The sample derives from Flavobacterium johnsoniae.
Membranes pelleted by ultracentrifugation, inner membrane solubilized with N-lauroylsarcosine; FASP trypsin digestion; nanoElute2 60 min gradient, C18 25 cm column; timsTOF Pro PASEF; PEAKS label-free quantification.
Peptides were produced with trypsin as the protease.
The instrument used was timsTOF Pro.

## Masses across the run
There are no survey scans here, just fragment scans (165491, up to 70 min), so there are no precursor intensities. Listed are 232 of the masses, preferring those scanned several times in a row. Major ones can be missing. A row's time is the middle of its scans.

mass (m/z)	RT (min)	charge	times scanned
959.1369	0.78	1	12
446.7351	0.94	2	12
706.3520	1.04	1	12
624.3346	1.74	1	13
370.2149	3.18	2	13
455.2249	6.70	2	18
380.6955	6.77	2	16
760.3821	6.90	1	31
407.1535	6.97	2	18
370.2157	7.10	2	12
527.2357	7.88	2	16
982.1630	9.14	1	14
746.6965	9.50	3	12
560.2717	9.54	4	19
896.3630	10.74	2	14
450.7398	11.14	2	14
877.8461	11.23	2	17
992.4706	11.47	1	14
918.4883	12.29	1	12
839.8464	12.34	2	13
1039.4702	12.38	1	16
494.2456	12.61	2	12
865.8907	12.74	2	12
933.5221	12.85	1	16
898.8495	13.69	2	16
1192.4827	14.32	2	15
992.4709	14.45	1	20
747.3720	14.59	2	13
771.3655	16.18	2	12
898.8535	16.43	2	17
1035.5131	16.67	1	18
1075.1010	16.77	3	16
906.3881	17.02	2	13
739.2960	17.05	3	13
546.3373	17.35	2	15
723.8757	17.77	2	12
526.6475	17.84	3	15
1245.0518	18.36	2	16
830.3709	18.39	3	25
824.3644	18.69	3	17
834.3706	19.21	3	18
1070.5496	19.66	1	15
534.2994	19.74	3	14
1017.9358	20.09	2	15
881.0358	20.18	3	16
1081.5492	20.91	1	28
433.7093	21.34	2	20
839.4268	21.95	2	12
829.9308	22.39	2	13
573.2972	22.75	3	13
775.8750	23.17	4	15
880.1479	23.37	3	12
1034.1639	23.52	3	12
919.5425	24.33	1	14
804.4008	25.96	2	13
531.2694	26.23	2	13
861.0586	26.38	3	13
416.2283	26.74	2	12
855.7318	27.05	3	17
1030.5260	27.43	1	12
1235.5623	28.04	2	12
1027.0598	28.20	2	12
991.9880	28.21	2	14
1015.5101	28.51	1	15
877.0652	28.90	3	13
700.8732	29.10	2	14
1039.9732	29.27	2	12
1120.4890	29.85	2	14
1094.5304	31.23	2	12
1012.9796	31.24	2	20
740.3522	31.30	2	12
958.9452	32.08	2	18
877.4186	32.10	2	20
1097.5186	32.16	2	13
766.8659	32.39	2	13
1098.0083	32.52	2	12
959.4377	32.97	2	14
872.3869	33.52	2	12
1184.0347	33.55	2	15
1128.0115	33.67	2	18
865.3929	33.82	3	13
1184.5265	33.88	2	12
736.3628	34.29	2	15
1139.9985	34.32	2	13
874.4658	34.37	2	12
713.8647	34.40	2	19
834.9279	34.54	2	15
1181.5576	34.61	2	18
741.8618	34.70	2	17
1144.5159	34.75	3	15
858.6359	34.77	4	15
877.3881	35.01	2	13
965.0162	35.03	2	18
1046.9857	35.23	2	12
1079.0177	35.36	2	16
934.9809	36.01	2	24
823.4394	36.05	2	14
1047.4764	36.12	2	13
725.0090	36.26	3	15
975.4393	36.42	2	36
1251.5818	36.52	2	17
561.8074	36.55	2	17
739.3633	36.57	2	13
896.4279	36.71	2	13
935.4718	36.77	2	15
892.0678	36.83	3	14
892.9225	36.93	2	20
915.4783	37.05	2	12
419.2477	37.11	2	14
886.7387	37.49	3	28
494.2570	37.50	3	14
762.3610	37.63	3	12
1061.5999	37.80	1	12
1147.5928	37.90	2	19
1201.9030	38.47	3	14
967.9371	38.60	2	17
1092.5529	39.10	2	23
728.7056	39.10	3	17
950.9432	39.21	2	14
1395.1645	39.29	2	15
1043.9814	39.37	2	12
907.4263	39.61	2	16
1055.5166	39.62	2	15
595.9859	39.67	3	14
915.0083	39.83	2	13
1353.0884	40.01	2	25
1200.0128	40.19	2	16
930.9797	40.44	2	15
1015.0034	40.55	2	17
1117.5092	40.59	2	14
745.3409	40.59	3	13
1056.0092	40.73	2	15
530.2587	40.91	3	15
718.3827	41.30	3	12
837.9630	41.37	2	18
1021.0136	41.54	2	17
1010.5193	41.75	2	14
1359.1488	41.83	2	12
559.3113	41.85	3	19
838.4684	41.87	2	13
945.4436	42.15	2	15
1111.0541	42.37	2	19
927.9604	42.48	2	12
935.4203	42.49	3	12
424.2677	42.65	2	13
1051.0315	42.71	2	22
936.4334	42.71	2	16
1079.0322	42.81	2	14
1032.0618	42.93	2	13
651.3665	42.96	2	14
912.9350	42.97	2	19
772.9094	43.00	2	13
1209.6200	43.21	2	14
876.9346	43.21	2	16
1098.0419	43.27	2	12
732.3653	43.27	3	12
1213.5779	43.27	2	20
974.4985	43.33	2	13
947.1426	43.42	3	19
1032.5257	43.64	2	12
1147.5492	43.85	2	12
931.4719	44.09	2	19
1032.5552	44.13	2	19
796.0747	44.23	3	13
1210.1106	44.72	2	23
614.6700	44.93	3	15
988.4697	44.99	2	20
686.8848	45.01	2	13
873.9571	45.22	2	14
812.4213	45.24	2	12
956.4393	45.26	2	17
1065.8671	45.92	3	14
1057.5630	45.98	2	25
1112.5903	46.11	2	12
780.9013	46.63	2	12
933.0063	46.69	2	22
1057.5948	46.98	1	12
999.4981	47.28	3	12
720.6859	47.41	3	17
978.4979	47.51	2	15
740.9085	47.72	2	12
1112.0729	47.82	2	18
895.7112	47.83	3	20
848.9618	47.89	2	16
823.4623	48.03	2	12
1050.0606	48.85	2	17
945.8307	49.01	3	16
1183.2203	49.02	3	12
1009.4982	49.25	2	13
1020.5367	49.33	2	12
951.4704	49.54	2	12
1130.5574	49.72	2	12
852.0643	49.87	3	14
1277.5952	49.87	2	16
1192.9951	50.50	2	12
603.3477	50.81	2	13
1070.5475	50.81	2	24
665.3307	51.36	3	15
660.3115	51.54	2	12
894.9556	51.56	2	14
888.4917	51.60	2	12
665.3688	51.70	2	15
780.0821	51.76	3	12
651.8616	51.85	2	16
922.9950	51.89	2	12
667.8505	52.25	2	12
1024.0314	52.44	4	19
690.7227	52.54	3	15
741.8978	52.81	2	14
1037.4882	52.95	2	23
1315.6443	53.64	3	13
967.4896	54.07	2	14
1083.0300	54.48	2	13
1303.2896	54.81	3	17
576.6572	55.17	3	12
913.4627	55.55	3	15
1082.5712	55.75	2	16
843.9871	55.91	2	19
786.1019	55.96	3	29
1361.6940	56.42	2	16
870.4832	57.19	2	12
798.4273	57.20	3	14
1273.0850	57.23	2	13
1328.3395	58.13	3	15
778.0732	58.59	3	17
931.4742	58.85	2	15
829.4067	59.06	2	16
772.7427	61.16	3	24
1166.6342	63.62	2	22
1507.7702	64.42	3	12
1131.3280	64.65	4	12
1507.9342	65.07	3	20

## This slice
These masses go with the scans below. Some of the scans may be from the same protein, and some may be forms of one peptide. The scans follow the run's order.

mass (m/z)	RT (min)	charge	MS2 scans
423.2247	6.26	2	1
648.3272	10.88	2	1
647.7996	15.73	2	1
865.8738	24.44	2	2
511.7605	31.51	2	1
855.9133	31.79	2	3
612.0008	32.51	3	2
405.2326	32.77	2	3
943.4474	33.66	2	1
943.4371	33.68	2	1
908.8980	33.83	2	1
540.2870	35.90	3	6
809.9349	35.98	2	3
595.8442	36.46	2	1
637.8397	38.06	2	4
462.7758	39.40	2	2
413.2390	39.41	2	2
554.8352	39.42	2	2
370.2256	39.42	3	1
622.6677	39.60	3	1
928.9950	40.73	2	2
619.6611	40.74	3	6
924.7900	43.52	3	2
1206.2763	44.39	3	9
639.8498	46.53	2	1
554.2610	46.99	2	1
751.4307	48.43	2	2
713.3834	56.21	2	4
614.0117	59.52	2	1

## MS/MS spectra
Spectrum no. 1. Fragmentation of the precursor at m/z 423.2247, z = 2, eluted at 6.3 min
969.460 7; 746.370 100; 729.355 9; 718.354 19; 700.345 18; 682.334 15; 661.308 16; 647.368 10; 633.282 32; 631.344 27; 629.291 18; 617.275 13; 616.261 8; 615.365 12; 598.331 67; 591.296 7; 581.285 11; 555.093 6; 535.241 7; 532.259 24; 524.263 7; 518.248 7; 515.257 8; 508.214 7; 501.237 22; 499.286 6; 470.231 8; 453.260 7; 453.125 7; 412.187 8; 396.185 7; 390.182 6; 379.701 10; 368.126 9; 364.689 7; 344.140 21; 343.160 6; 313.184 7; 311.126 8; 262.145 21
Peptide call: none found

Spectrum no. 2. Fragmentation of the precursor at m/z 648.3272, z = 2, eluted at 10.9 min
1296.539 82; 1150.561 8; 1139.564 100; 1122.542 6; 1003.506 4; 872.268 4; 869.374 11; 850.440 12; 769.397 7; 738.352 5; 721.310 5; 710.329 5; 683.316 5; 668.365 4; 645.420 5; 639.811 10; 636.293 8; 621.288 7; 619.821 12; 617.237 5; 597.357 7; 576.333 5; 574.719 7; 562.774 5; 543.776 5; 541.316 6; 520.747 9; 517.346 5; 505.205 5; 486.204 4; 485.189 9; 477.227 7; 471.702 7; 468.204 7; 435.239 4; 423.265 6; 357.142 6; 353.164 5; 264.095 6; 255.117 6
Peptide call: no reliable match

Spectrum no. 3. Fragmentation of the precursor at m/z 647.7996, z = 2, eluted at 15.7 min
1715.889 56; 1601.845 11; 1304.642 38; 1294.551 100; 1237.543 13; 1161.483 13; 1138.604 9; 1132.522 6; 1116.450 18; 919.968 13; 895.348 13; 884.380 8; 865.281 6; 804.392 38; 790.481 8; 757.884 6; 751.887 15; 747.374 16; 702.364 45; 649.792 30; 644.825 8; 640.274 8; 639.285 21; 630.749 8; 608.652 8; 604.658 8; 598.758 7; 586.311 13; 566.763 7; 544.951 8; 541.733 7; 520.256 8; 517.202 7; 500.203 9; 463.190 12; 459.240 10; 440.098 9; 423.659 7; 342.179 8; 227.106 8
Peptide call: none found

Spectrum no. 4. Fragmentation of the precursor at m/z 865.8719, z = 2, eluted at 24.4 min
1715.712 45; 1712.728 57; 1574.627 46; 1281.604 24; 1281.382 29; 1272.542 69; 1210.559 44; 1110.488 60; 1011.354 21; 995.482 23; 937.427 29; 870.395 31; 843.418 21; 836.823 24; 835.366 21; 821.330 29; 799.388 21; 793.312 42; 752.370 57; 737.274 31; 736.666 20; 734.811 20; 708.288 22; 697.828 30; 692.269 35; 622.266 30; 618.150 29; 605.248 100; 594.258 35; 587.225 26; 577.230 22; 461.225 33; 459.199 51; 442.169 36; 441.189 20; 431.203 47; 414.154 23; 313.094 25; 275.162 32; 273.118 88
Peptide call: GTNWYDGGQYQDAQK [90%]
Source protein: Starch-binding associating with outer membrane (SAMN05444388_10783, A0A1M5QMP6)
Annotated peaks: 273.118 b3, 431.203 a4, 441.189 b4-H2O, 442.169 b4-NH3, 459.199 b4, 622.266 b5, 752.370 y6, 937.427 y8, 1272.542 y11

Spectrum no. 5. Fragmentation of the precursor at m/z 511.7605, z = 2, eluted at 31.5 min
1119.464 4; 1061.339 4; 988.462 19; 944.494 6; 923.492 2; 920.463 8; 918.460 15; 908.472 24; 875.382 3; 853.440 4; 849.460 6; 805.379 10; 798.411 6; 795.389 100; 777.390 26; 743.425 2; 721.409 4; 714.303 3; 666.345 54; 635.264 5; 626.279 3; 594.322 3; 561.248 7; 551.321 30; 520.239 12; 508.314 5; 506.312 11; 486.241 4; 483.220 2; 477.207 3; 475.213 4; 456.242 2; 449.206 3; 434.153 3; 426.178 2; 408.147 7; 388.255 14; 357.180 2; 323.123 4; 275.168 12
Peptide call: NLEDYLGAK [99%]
Source protein: dTDP-4-amino-4,6-dideoxygalactose transaminase (SAMN05444388_101182, A0A1M5FZG8)
Annotated peaks: 275.168 y3, 357.180 b3, 388.255 y4, 449.206 int. DYLG, 551.321 y5, 635.264 b5, 666.345 y6, 777.390 y7-H2O, 795.389 y7, 805.379 b7, 908.472 y8

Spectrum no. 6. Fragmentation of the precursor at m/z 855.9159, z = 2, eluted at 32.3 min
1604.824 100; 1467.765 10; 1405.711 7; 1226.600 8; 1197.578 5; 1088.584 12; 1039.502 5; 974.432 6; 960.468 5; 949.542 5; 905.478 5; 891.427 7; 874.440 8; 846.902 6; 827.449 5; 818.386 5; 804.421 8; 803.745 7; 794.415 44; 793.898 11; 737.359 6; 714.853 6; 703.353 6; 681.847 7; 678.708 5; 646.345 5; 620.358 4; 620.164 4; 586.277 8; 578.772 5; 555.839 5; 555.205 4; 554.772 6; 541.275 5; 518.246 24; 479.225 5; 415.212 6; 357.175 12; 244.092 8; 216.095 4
Peptide call: NELGTASFEETVAQSK [90%]
Source protein: Alpha-1,2-mannosidase, putative (SAMN05444388_12123, A0A1M5VYE6)
Annotated peaks: 216.095 a2, 244.092 b2, 357.175 b3, 554.772 y10-NH3 2+, 586.277 b6, 846.902 prec-H2O 2+, 891.427 y8

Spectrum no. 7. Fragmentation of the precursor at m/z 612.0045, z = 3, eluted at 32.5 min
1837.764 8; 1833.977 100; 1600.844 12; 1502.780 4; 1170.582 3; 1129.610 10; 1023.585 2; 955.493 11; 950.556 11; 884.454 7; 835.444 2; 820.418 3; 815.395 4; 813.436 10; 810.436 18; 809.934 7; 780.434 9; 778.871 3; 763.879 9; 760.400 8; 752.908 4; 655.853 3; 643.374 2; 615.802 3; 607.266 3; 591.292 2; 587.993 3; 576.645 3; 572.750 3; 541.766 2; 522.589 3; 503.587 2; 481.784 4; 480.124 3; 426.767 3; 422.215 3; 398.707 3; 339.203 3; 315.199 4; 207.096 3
Peptide call: SKVGTIGHVAATSFFPSK [90%]
Source protein: dTDP-4-amino-4,6-dideoxygalactose transaminase (SAMN05444388_101182, A0A1M5FZG8)
Annotated peaks: 315.199 b3, 643.374 b7, 760.400 y15 2+, 780.434 b8, 809.934 y16 2+, 835.444 b17-H2O 2+, 884.454 y8, 950.556 b10, 955.493 y9, 1502.780 y15-NH3, 1600.844 b16, 1833.977 prec

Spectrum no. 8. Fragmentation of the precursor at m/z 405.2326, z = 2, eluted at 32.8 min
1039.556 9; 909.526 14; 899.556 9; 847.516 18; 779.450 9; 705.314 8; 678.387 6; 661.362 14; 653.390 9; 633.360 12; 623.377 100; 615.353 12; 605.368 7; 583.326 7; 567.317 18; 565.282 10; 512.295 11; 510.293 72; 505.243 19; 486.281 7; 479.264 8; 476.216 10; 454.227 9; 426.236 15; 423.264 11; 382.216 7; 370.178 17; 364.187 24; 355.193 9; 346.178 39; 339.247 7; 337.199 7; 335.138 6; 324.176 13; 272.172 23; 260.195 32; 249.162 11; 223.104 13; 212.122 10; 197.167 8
Peptide call: ANLSYIK isolated at M+1 [75%]; other [25%]
Annotated peaks: 260.195 y2, 346.178 int. LSY-H2O, 364.187 int. LSY, 423.264 y3, 510.293 y4, 605.368 y5-H2O, 623.377 y5

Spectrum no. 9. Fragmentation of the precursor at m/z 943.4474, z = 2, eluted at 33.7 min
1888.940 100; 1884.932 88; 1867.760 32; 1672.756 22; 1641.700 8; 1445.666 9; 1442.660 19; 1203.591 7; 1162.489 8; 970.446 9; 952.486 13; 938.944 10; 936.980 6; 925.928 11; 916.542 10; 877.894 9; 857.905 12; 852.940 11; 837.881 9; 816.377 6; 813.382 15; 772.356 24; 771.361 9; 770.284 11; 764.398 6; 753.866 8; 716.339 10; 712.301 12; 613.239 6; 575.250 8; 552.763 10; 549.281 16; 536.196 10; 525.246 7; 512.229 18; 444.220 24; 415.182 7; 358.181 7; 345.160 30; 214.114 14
Peptide call: NVMVGNNSASVVSDAYMK [90%]
Source protein: Alpha-1,2-mannosidase, putative (SAMN05444388_12123, A0A1M5VYE6)
Annotated peaks: 345.160 b3, 444.220 b4, 712.301 b7-NH3, 771.361 y15 2+, 813.382 y7, 816.377 b8, 877.894 y17-NH3 2+, 1442.660 y14, 1445.666 b15, 1672.756 y16

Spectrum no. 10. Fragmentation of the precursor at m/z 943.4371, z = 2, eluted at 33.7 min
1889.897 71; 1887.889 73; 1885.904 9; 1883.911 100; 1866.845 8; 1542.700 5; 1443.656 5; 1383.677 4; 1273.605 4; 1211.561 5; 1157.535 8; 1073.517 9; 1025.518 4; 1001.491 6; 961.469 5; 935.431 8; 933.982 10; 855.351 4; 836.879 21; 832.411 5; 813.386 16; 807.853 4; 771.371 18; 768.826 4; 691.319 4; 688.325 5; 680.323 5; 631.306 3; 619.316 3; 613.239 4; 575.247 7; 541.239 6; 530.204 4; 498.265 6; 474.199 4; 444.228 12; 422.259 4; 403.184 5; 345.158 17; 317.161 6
Same precursor as scan 9 and at about the same time. The peaks in common include that scan's b3, b4, y7 and y15 2+.
Peptide call: NVMVGNNSASVVSDAYMK [90%]
Source protein: Alpha-1,2-mannosidase, putative (SAMN05444388_12123, A0A1M5VYE6)
Annotated peaks: 317.161 a3, 345.158 b3, 444.228 b4, 771.371 y15 2+, 813.386 y7, 836.879 y16 2+, 1073.517 b11, 1157.535 y11

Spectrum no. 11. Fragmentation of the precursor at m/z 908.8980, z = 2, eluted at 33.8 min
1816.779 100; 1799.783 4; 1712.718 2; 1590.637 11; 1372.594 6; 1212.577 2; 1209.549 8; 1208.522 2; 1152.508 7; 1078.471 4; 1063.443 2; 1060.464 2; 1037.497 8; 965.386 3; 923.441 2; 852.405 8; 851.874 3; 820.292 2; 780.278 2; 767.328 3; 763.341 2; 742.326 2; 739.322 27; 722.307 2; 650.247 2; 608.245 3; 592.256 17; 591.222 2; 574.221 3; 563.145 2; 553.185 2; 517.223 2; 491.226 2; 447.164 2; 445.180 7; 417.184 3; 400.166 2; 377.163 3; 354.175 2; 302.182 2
Peptide call: NLGC(+57.02)YGDGGAIFTNDDK [99%]
Source protein: dTDP-4-amino-4,6-dideoxygalactose transaminase (SAMN05444388_101182, A0A1M5FZG8)
Annotated peaks: 377.163 y3, 445.180 b4, 591.222 b5-NH3, 592.256 y5, 608.245 b5, 722.307 y6-NH3, 739.322 y6, 820.292 b8-NH3, 851.874 y16 2+, 852.405 y7, 923.441 y8, 965.386 b10, 1037.497 y10, 1060.464 b11-H2O, 1078.471 b11, 1152.508 y11, 1208.522 b12-NH3, 1209.549 y12, 1372.594 y13, 1816.779 prec

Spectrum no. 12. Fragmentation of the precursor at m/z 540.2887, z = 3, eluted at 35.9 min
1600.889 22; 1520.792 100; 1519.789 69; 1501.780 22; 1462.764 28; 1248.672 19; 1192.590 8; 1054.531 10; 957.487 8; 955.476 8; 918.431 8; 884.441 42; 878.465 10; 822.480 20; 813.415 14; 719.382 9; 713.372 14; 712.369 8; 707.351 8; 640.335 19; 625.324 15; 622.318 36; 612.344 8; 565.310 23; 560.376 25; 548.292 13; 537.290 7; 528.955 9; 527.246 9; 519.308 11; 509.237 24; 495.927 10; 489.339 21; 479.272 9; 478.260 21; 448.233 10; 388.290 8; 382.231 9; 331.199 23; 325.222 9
Peptide call: VGTIGHVAATSFFPSK [99%]
Source protein: dTDP-4-amino-4,6-dideoxygalactose transaminase (SAMN05444388_101182, A0A1M5FZG8)
Annotated peaks: 331.199 y3, 478.260 y4, 565.310 b6, 625.324 y5, 712.369 y6, 813.415 y7, 884.441 y8, 955.476 y9, 1462.764 y14, 1501.780 y15-H2O, 1519.789 y15, 1520.792 y15 isotope

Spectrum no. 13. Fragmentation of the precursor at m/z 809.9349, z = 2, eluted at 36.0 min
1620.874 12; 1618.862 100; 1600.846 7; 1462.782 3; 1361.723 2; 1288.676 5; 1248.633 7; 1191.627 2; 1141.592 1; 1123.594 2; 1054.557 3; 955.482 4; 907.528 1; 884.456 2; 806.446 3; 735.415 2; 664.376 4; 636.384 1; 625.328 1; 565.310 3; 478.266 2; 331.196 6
The same neutral mass as scan 12, in a different charge state and at about the same time. Shared peaks include scan 12's b6, y3, y4, y5, y8, y9 and y14.
Peptide call: VGTIGHVAATSFFPSK [99%]
Source protein: dTDP-4-amino-4,6-dideoxygalactose transaminase (SAMN05444388_101182, A0A1M5FZG8)
Annotated peaks: 331.196 y3, 478.266 y4, 565.310 b6, 625.328 y5, 636.384 a7, 664.376 b7, 735.415 b8, 806.446 b9, 884.456 y8, 955.482 y9, 1054.557 y10, 1123.594 b12-H2O, 1141.592 b12, 1191.627 y11, 1248.633 y12, 1288.676 b13, 1361.723 y13, 1462.782 y14, 1618.862 prec

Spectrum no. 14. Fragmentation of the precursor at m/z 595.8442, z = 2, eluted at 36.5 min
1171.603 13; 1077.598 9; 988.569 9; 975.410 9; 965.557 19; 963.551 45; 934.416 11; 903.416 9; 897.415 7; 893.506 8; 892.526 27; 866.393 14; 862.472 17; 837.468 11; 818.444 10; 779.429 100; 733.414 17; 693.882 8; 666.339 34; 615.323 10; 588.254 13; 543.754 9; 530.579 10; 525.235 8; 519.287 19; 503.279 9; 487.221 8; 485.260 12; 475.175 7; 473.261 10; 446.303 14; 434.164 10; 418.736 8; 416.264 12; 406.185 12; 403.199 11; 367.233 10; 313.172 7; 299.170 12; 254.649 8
Peptide call: INAIIYQIDK [99%]
Source protein: Starch-binding associating with outer membrane (SAMN05444388_10783, A0A1M5QMP6)
Annotated peaks: 299.170 b3, 503.279 y4, 666.339 y5, 779.429 y6, 892.526 y7, 963.551 y8, 1077.598 y9

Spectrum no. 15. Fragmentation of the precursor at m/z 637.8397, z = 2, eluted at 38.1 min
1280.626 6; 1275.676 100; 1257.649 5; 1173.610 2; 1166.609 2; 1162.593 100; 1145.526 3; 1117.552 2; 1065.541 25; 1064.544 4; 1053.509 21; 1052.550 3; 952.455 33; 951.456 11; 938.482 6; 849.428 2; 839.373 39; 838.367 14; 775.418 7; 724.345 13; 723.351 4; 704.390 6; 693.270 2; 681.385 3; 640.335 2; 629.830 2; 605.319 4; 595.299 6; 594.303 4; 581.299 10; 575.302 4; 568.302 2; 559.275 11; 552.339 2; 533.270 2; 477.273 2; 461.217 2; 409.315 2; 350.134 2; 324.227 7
Peptide call: LPLLDEYNAAR [90%]
Source protein: dTDP-4-amino-4,6-dideoxygalactose transaminase (SAMN05444388_101182, A0A1M5FZG8)
Annotated peaks: 324.227 b3, 552.339 b5, 581.299 y10 2+, 594.303 y5, 681.385 b6, 723.351 y6, 838.367 y7, 951.456 y8, 1064.544 y9

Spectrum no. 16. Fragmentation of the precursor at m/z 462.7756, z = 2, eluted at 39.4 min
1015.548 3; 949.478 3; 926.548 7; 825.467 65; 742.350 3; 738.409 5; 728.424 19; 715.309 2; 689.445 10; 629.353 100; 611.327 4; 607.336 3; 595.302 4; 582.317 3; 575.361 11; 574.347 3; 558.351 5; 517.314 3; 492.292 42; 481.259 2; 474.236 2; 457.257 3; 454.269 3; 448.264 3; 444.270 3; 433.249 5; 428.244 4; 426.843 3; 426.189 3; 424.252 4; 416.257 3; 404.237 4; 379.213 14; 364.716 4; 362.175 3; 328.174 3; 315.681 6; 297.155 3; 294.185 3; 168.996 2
Peptide call: VPVHLFGR [99%]
Source protein: dTDP-4-amino-4,6-dideoxygalactose transaminase (SAMN05444388_101182, A0A1M5FZG8)
Annotated peaks: 364.716 y6 2+, 379.213 y3, 433.249 b4, 454.269 prec-NH3 2+, 492.292 y4, 629.353 y5, 728.424 y6, 825.467 y7

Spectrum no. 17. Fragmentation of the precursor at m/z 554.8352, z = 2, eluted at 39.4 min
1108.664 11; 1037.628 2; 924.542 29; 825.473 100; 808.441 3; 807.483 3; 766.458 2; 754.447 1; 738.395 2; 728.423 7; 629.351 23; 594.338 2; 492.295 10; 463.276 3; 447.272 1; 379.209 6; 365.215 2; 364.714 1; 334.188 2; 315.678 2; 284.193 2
Against scan 16, the neutral mass is about 184.12 Da heavier. Recurring here: scan 16's y3, y4, y5, y6, y6 2+ and y7.
Peptide call: AIVPVHLFGR [99%]
Source protein: dTDP-4-amino-4,6-dideoxygalactose transaminase (SAMN05444388_101182, A0A1M5FZG8)
Annotated peaks: 284.193 b3, 334.188 int. PVH, 364.714 y6 2+, 379.209 y3, 447.272 int. PVHL, 492.295 y4, 594.338 int. PVHLF, 629.351 y5, 728.423 y6, 808.441 y7-NH3, 825.473 y7, 924.542 y8, 1037.628 y9, 1108.664 prec

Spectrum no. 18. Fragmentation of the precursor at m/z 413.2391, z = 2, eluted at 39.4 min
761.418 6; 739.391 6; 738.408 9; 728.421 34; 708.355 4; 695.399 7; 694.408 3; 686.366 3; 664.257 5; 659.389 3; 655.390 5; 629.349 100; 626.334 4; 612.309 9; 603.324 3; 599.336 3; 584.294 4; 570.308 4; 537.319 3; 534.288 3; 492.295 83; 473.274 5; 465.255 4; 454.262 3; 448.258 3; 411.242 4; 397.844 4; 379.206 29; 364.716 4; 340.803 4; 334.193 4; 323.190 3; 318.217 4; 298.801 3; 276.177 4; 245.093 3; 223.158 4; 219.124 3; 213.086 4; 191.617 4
Compared with scan 16, the neutral mass is about 99.07 Da lighter. Shared peaks include that scan's y3, y4, y5, y6 and y6 2+.
Peptide call: PVHLFGR [90%]
Source protein: dTDP-4-amino-4,6-dideoxygalactose transaminase (SAMN05444388_101182, A0A1M5FZG8)
Annotated peaks: 334.193 b3, 364.716 y6 2+, 379.206 y3, 492.295 y4, 629.349 y5, 728.421 y6

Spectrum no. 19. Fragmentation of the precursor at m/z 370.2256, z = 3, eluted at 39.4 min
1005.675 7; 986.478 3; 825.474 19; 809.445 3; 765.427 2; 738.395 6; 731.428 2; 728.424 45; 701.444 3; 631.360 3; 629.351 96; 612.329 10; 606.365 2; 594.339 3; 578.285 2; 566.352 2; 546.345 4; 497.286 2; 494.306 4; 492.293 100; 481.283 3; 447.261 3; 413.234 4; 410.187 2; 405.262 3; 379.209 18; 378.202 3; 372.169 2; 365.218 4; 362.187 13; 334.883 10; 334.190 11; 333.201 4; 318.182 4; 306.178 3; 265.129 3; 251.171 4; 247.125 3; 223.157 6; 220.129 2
The same neutral mass as scan 17, in a different charge state and at about the same time. The peaks in common include scan 17's y3, y4, y5, y6 and y7.
Peptide call: AIVPVHLFGR [99%]
Source protein: dTDP-4-amino-4,6-dideoxygalactose transaminase (SAMN05444388_101182, A0A1M5FZG8)
Annotated peaks: 318.182 int. LFG, 334.190 int. PVH, 379.209 y3, 492.293 y4, 497.286 int. VHLF, 594.339 int. PVHLF, 612.329 y5-NH3, 629.351 y5, 728.424 y6, 825.474 y7

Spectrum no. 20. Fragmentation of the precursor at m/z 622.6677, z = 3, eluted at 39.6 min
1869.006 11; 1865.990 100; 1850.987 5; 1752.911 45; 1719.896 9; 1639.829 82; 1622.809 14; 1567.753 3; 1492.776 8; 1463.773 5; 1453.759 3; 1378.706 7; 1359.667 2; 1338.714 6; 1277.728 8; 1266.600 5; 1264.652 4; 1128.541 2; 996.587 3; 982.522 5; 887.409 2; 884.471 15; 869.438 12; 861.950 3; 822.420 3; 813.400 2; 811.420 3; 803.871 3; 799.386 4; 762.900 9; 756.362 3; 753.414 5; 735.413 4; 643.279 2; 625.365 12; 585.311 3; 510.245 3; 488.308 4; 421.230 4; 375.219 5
Peptide call: IIDADRNALMQHLLDK [50%]; ILDADRNALMQHLLDK [50%]
These differ only by I and L, which have the same mass.
Source protein: dTDP-4-amino-4,6-dideoxygalactose transaminase (SAMN05444388_101182, A0A1M5FZG8)
Annotated peaks (top candidate): 375.219 y3, 488.308 y4, 510.245 int. LMQH, 625.365 y5, 735.413 y6-H2O, 753.414 y6, 762.900 y13 2+, 811.420 y14-H2O 2+, 869.438 b8, 884.471 y7, 982.522 b9, 1338.714 y11, 1378.706 b12, 1453.759 y12, 1622.809 y14-NH3, 1639.829 y14, 1719.896 b15, 1752.911 y15, 1865.990 prec

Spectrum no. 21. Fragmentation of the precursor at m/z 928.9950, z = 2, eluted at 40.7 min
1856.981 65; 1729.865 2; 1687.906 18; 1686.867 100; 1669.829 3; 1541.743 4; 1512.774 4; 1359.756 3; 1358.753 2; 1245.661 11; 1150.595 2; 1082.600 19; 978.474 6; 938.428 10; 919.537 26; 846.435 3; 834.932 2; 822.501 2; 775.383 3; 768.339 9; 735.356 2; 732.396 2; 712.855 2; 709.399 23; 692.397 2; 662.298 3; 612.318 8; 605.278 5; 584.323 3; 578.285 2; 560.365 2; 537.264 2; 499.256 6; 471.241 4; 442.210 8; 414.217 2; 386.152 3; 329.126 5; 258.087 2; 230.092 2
Peptide call: GIPC(+57.02)AIYYPIPLHSQK [90%]
Source protein: dTDP-4-amino-4,6-dideoxygalactose transaminase (SAMN05444388_101182, A0A1M5FZG8)
Annotated peaks: 329.126 int. PC(+57.02)A, 442.210 int. IPC(+57.02)A, 584.323 a6, 605.278 int. PC(+57.02)AIY, 612.318 b6, 709.399 y6, 768.339 int. PC(+57.02)AIYY, 775.383 b7, 834.932 y14-H2O 2+, 919.537 y8, 1082.600 y9, 1245.661 y10, 1358.753 y11, 1359.756 y11 isotope, 1669.829 y14-NH3, 1686.867 y14, 1856.981 prec

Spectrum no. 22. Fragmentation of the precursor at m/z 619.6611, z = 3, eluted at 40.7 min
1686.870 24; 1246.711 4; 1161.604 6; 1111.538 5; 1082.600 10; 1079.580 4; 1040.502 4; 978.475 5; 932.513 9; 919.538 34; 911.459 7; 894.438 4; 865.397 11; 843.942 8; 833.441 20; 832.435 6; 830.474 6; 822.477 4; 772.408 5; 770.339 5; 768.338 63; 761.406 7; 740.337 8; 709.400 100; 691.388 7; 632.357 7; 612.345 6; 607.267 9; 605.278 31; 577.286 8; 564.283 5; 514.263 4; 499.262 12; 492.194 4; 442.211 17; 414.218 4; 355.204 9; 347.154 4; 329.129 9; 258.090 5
Same neutral mass as scan 21, at another charge and at about the same time. The peaks in common include that scan's y6, y8, y9 and y14.
Peptide call: GIPC(+57.02)AIYYPIPLHSQK [90%]
Source protein: dTDP-4-amino-4,6-dideoxygalactose transaminase (SAMN05444388_101182, A0A1M5FZG8)
Annotated peaks: 258.090 int. PC(+57.02), 329.129 int. PC(+57.02)A, 355.204 y6 2+, 442.211 int. IPC(+57.02)A, 499.262 y4, 605.278 int. PC(+57.02)AIY, 612.345 y5, 691.388 y6-H2O, 709.400 y6, 768.338 int. PC(+57.02)AIYY, 822.477 y7, 843.942 y14 2+, 919.538 y8, 1082.600 y9, 1686.870 y14

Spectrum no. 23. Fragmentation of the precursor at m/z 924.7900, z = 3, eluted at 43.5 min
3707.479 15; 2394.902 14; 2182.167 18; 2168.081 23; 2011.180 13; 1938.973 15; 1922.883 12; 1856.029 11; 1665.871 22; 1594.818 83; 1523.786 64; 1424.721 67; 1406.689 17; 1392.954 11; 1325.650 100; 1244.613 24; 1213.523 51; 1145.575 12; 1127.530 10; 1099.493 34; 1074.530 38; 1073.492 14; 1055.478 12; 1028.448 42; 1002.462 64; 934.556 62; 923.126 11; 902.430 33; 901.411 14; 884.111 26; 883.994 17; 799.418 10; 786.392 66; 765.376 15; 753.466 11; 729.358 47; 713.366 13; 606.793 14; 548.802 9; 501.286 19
Peptide call: unidentified

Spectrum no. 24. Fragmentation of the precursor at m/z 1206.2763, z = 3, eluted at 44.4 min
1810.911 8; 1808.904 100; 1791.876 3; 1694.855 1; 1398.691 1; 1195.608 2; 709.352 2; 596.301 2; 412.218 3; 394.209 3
Peptide call: unknown

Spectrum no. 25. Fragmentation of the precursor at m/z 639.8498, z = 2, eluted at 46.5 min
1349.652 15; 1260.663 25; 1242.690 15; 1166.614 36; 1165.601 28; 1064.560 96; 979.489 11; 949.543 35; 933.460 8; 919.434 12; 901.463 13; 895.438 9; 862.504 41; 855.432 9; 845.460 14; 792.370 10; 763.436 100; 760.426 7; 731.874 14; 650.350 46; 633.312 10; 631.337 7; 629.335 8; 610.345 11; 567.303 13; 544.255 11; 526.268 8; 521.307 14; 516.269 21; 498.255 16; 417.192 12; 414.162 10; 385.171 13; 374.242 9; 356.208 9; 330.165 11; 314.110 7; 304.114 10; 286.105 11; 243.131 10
Peptide call: ITDSVLEFLNK [99%]
Source protein: dTDP-4-amino-4,6-dideoxygalactose transaminase (SAMN05444388_101182, A0A1M5FZG8)
Annotated peaks: 286.105 int. TDS-H2O, 304.114 int. TDS, 330.165 b3, 374.242 y3, 417.192 b4, 498.255 b5-H2O, 516.269 b5, 521.307 y4, 631.337 prec-NH3 2+, 633.312 y5-NH3, 650.350 y5, 763.436 y6, 862.504 y7, 949.543 y8, 1064.560 y9, 1165.601 y10, 1166.614 y10 isotope

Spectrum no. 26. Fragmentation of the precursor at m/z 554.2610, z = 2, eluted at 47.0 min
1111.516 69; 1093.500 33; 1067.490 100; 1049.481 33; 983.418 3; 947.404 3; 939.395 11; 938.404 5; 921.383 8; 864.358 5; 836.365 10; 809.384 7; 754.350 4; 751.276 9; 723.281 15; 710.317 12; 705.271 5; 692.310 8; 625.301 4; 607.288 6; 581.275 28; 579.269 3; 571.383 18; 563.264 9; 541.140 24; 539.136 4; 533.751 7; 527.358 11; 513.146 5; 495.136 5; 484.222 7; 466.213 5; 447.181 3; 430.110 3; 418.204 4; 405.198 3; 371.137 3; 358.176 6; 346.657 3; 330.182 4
Peptide call: unassigned

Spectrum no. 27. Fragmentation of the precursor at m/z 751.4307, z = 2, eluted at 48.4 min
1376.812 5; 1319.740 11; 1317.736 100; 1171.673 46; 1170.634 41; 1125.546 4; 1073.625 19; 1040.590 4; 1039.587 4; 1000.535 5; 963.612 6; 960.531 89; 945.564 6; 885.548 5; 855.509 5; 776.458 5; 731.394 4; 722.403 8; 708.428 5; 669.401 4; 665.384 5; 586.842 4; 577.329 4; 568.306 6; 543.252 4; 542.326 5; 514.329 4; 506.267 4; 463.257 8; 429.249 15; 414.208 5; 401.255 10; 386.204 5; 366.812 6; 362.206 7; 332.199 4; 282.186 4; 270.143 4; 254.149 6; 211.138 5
Peptide call: AIFPIPSTVLTTNK [99%]
Source protein: Starch-binding associating with outer membrane (SAMN05444388_10783, A0A1M5QMP6)
Annotated peaks: 332.199 b3, 362.206 y3, 401.255 a4, 429.249 b4, 463.257 y4, 542.326 b5, 577.329 y11-NH3 2+, 776.458 y7, 960.531 y9, 1073.625 y10, 1317.736 y12

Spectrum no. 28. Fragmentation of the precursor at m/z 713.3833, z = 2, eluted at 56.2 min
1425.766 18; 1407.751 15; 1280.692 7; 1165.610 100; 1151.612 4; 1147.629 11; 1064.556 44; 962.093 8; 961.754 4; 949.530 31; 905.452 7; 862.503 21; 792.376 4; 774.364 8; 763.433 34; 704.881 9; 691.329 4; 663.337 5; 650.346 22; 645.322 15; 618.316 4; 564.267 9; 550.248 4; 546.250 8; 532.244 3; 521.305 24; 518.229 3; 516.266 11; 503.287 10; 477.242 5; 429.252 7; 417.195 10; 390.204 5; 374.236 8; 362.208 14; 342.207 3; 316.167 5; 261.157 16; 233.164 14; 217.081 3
Compared with scan 25, the neutral mass is about 147.07 Da heavier. The peaks in common include that scan's y3, y4, y5, y6, y7, y8 and y9. Moved by the same mass: that scan's b3 to 477.242 (b4 here), b4 to 564.267 (b5 here), b5 to 663.337 (b6 here).
Peptide call: FITDSVLEFLNK [99%]
Source protein: dTDP-4-amino-4,6-dideoxygalactose transaminase (SAMN05444388_101182, A0A1M5FZG8)
Annotated peaks: 217.081 int. TD, 233.164 a2, 261.157 b2, 362.208 b3, 374.236 y3, 417.195 int. ITDS, 477.242 b4, 503.287 int. LEFL, 521.305 y4, 546.250 b5-H2O, 564.267 b5, 645.322 b6-H2O, 650.346 y5, 663.337 b6, 704.881 prec-NH3 2+, 763.433 y6, 862.503 y7, 905.452 b8, 949.530 y8, 1064.556 y9, 1165.610 b10

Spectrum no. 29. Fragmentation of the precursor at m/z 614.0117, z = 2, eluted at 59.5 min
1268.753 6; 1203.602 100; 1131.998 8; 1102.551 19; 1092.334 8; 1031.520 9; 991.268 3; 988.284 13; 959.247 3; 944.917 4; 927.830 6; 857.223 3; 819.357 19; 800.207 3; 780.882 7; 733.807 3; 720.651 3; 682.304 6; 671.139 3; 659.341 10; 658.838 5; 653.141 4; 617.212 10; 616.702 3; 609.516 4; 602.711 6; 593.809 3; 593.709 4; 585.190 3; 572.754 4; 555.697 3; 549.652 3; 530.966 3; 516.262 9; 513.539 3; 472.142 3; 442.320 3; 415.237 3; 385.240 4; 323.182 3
Peptide call: not identified

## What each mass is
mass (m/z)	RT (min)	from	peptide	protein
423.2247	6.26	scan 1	unassigned	-
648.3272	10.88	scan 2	unassigned	-
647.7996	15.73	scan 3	unassigned	-
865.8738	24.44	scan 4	GTNWYDGGQYQDAQK	Starch-binding associating with outer membrane (A0A1M5QMP6)
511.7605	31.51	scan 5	NLEDYLGAK	dTDP-4-amino-4,6-dideoxygalactose transaminase (A0A1M5FZG8)
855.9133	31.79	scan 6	NELGTASFEETVAQSK	Alpha-1,2-mannosidase, putative (A0A1M5VYE6)
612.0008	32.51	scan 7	SKVGTIGHVAATSFFPSK	dTDP-4-amino-4,6-dideoxygalactose transaminase (A0A1M5FZG8)
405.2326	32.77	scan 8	ANLSYIK isolated at M+1 (uncertain)	-
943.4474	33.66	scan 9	NVMVGNNSASVVSDAYMK	Alpha-1,2-mannosidase, putative (A0A1M5VYE6)
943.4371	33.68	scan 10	NVMVGNNSASVVSDAYMK	Alpha-1,2-mannosidase, putative (A0A1M5VYE6)
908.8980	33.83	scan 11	NLGC(+57.02)YGDGGAIFTNDDK	dTDP-4-amino-4,6-dideoxygalactose transaminase (A0A1M5FZG8)
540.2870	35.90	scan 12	VGTIGHVAATSFFPSK	dTDP-4-amino-4,6-dideoxygalactose transaminase (A0A1M5FZG8)
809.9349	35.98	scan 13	VGTIGHVAATSFFPSK	dTDP-4-amino-4,6-dideoxygalactose transaminase (A0A1M5FZG8)
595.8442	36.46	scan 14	INAIIYQIDK	Starch-binding associating with outer membrane (A0A1M5QMP6)
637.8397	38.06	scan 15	LPLLDEYNAAR	dTDP-4-amino-4,6-dideoxygalactose transaminase (A0A1M5FZG8)
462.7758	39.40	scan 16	VPVHLFGR	dTDP-4-amino-4,6-dideoxygalactose transaminase (A0A1M5FZG8)
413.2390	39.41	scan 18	PVHLFGR	dTDP-4-amino-4,6-dideoxygalactose transaminase (A0A1M5FZG8)
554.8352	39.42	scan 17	AIVPVHLFGR	dTDP-4-amino-4,6-dideoxygalactose transaminase (A0A1M5FZG8)
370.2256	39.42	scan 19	AIVPVHLFGR	dTDP-4-amino-4,6-dideoxygalactose transaminase (A0A1M5FZG8)
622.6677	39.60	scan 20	IIDADRNALMQHLLDK (I or L uncertain)	dTDP-4-amino-4,6-dideoxygalactose transaminase (A0A1M5FZG8)
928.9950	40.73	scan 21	GIPC(+57.02)AIYYPIPLHSQK	dTDP-4-amino-4,6-dideoxygalactose transaminase (A0A1M5FZG8)
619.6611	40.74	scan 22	GIPC(+57.02)AIYYPIPLHSQK	dTDP-4-amino-4,6-dideoxygalactose transaminase (A0A1M5FZG8)
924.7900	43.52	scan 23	unassigned	-
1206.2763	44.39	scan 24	unassigned	-
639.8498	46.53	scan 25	ITDSVLEFLNK	dTDP-4-amino-4,6-dideoxygalactose transaminase (A0A1M5FZG8)
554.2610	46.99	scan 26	unassigned	-
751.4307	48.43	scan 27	AIFPIPSTVLTTNK	Starch-binding associating with outer membrane (A0A1M5QMP6)
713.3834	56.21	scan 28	FITDSVLEFLNK	dTDP-4-amino-4,6-dideoxygalactose transaminase (A0A1M5FZG8)
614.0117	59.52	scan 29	unassigned	-

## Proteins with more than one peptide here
- Scans 4, 14 and 27: 3 peptides of Starch-binding associating with outer membrane (SAMN05444388_10783, A0A1M5QMP6). These scans cover residues 87-101, 125-134 and 480-493 of its 504 residues.
- Scans 5, 7, 11, 12, 13, 15, 16, 17, 18, 19, 20, 21, 22, 25 and 28: 12 peptides of dTDP-4-amino-4,6-dideoxygalactose transaminase (SAMN05444388_101182, A0A1M5FZG8). These scans cover residues 45-53, 128-137, 175-209, 249-259, 297-328 and 366-377 of its 377 residues.
- Scans 6, 9 and 10: 2 peptides of Alpha-1,2-mannosidase, putative (SAMN05444388_12123, A0A1M5VYE6). These scans cover residues 268-283 and 396-413 of its 759 residues.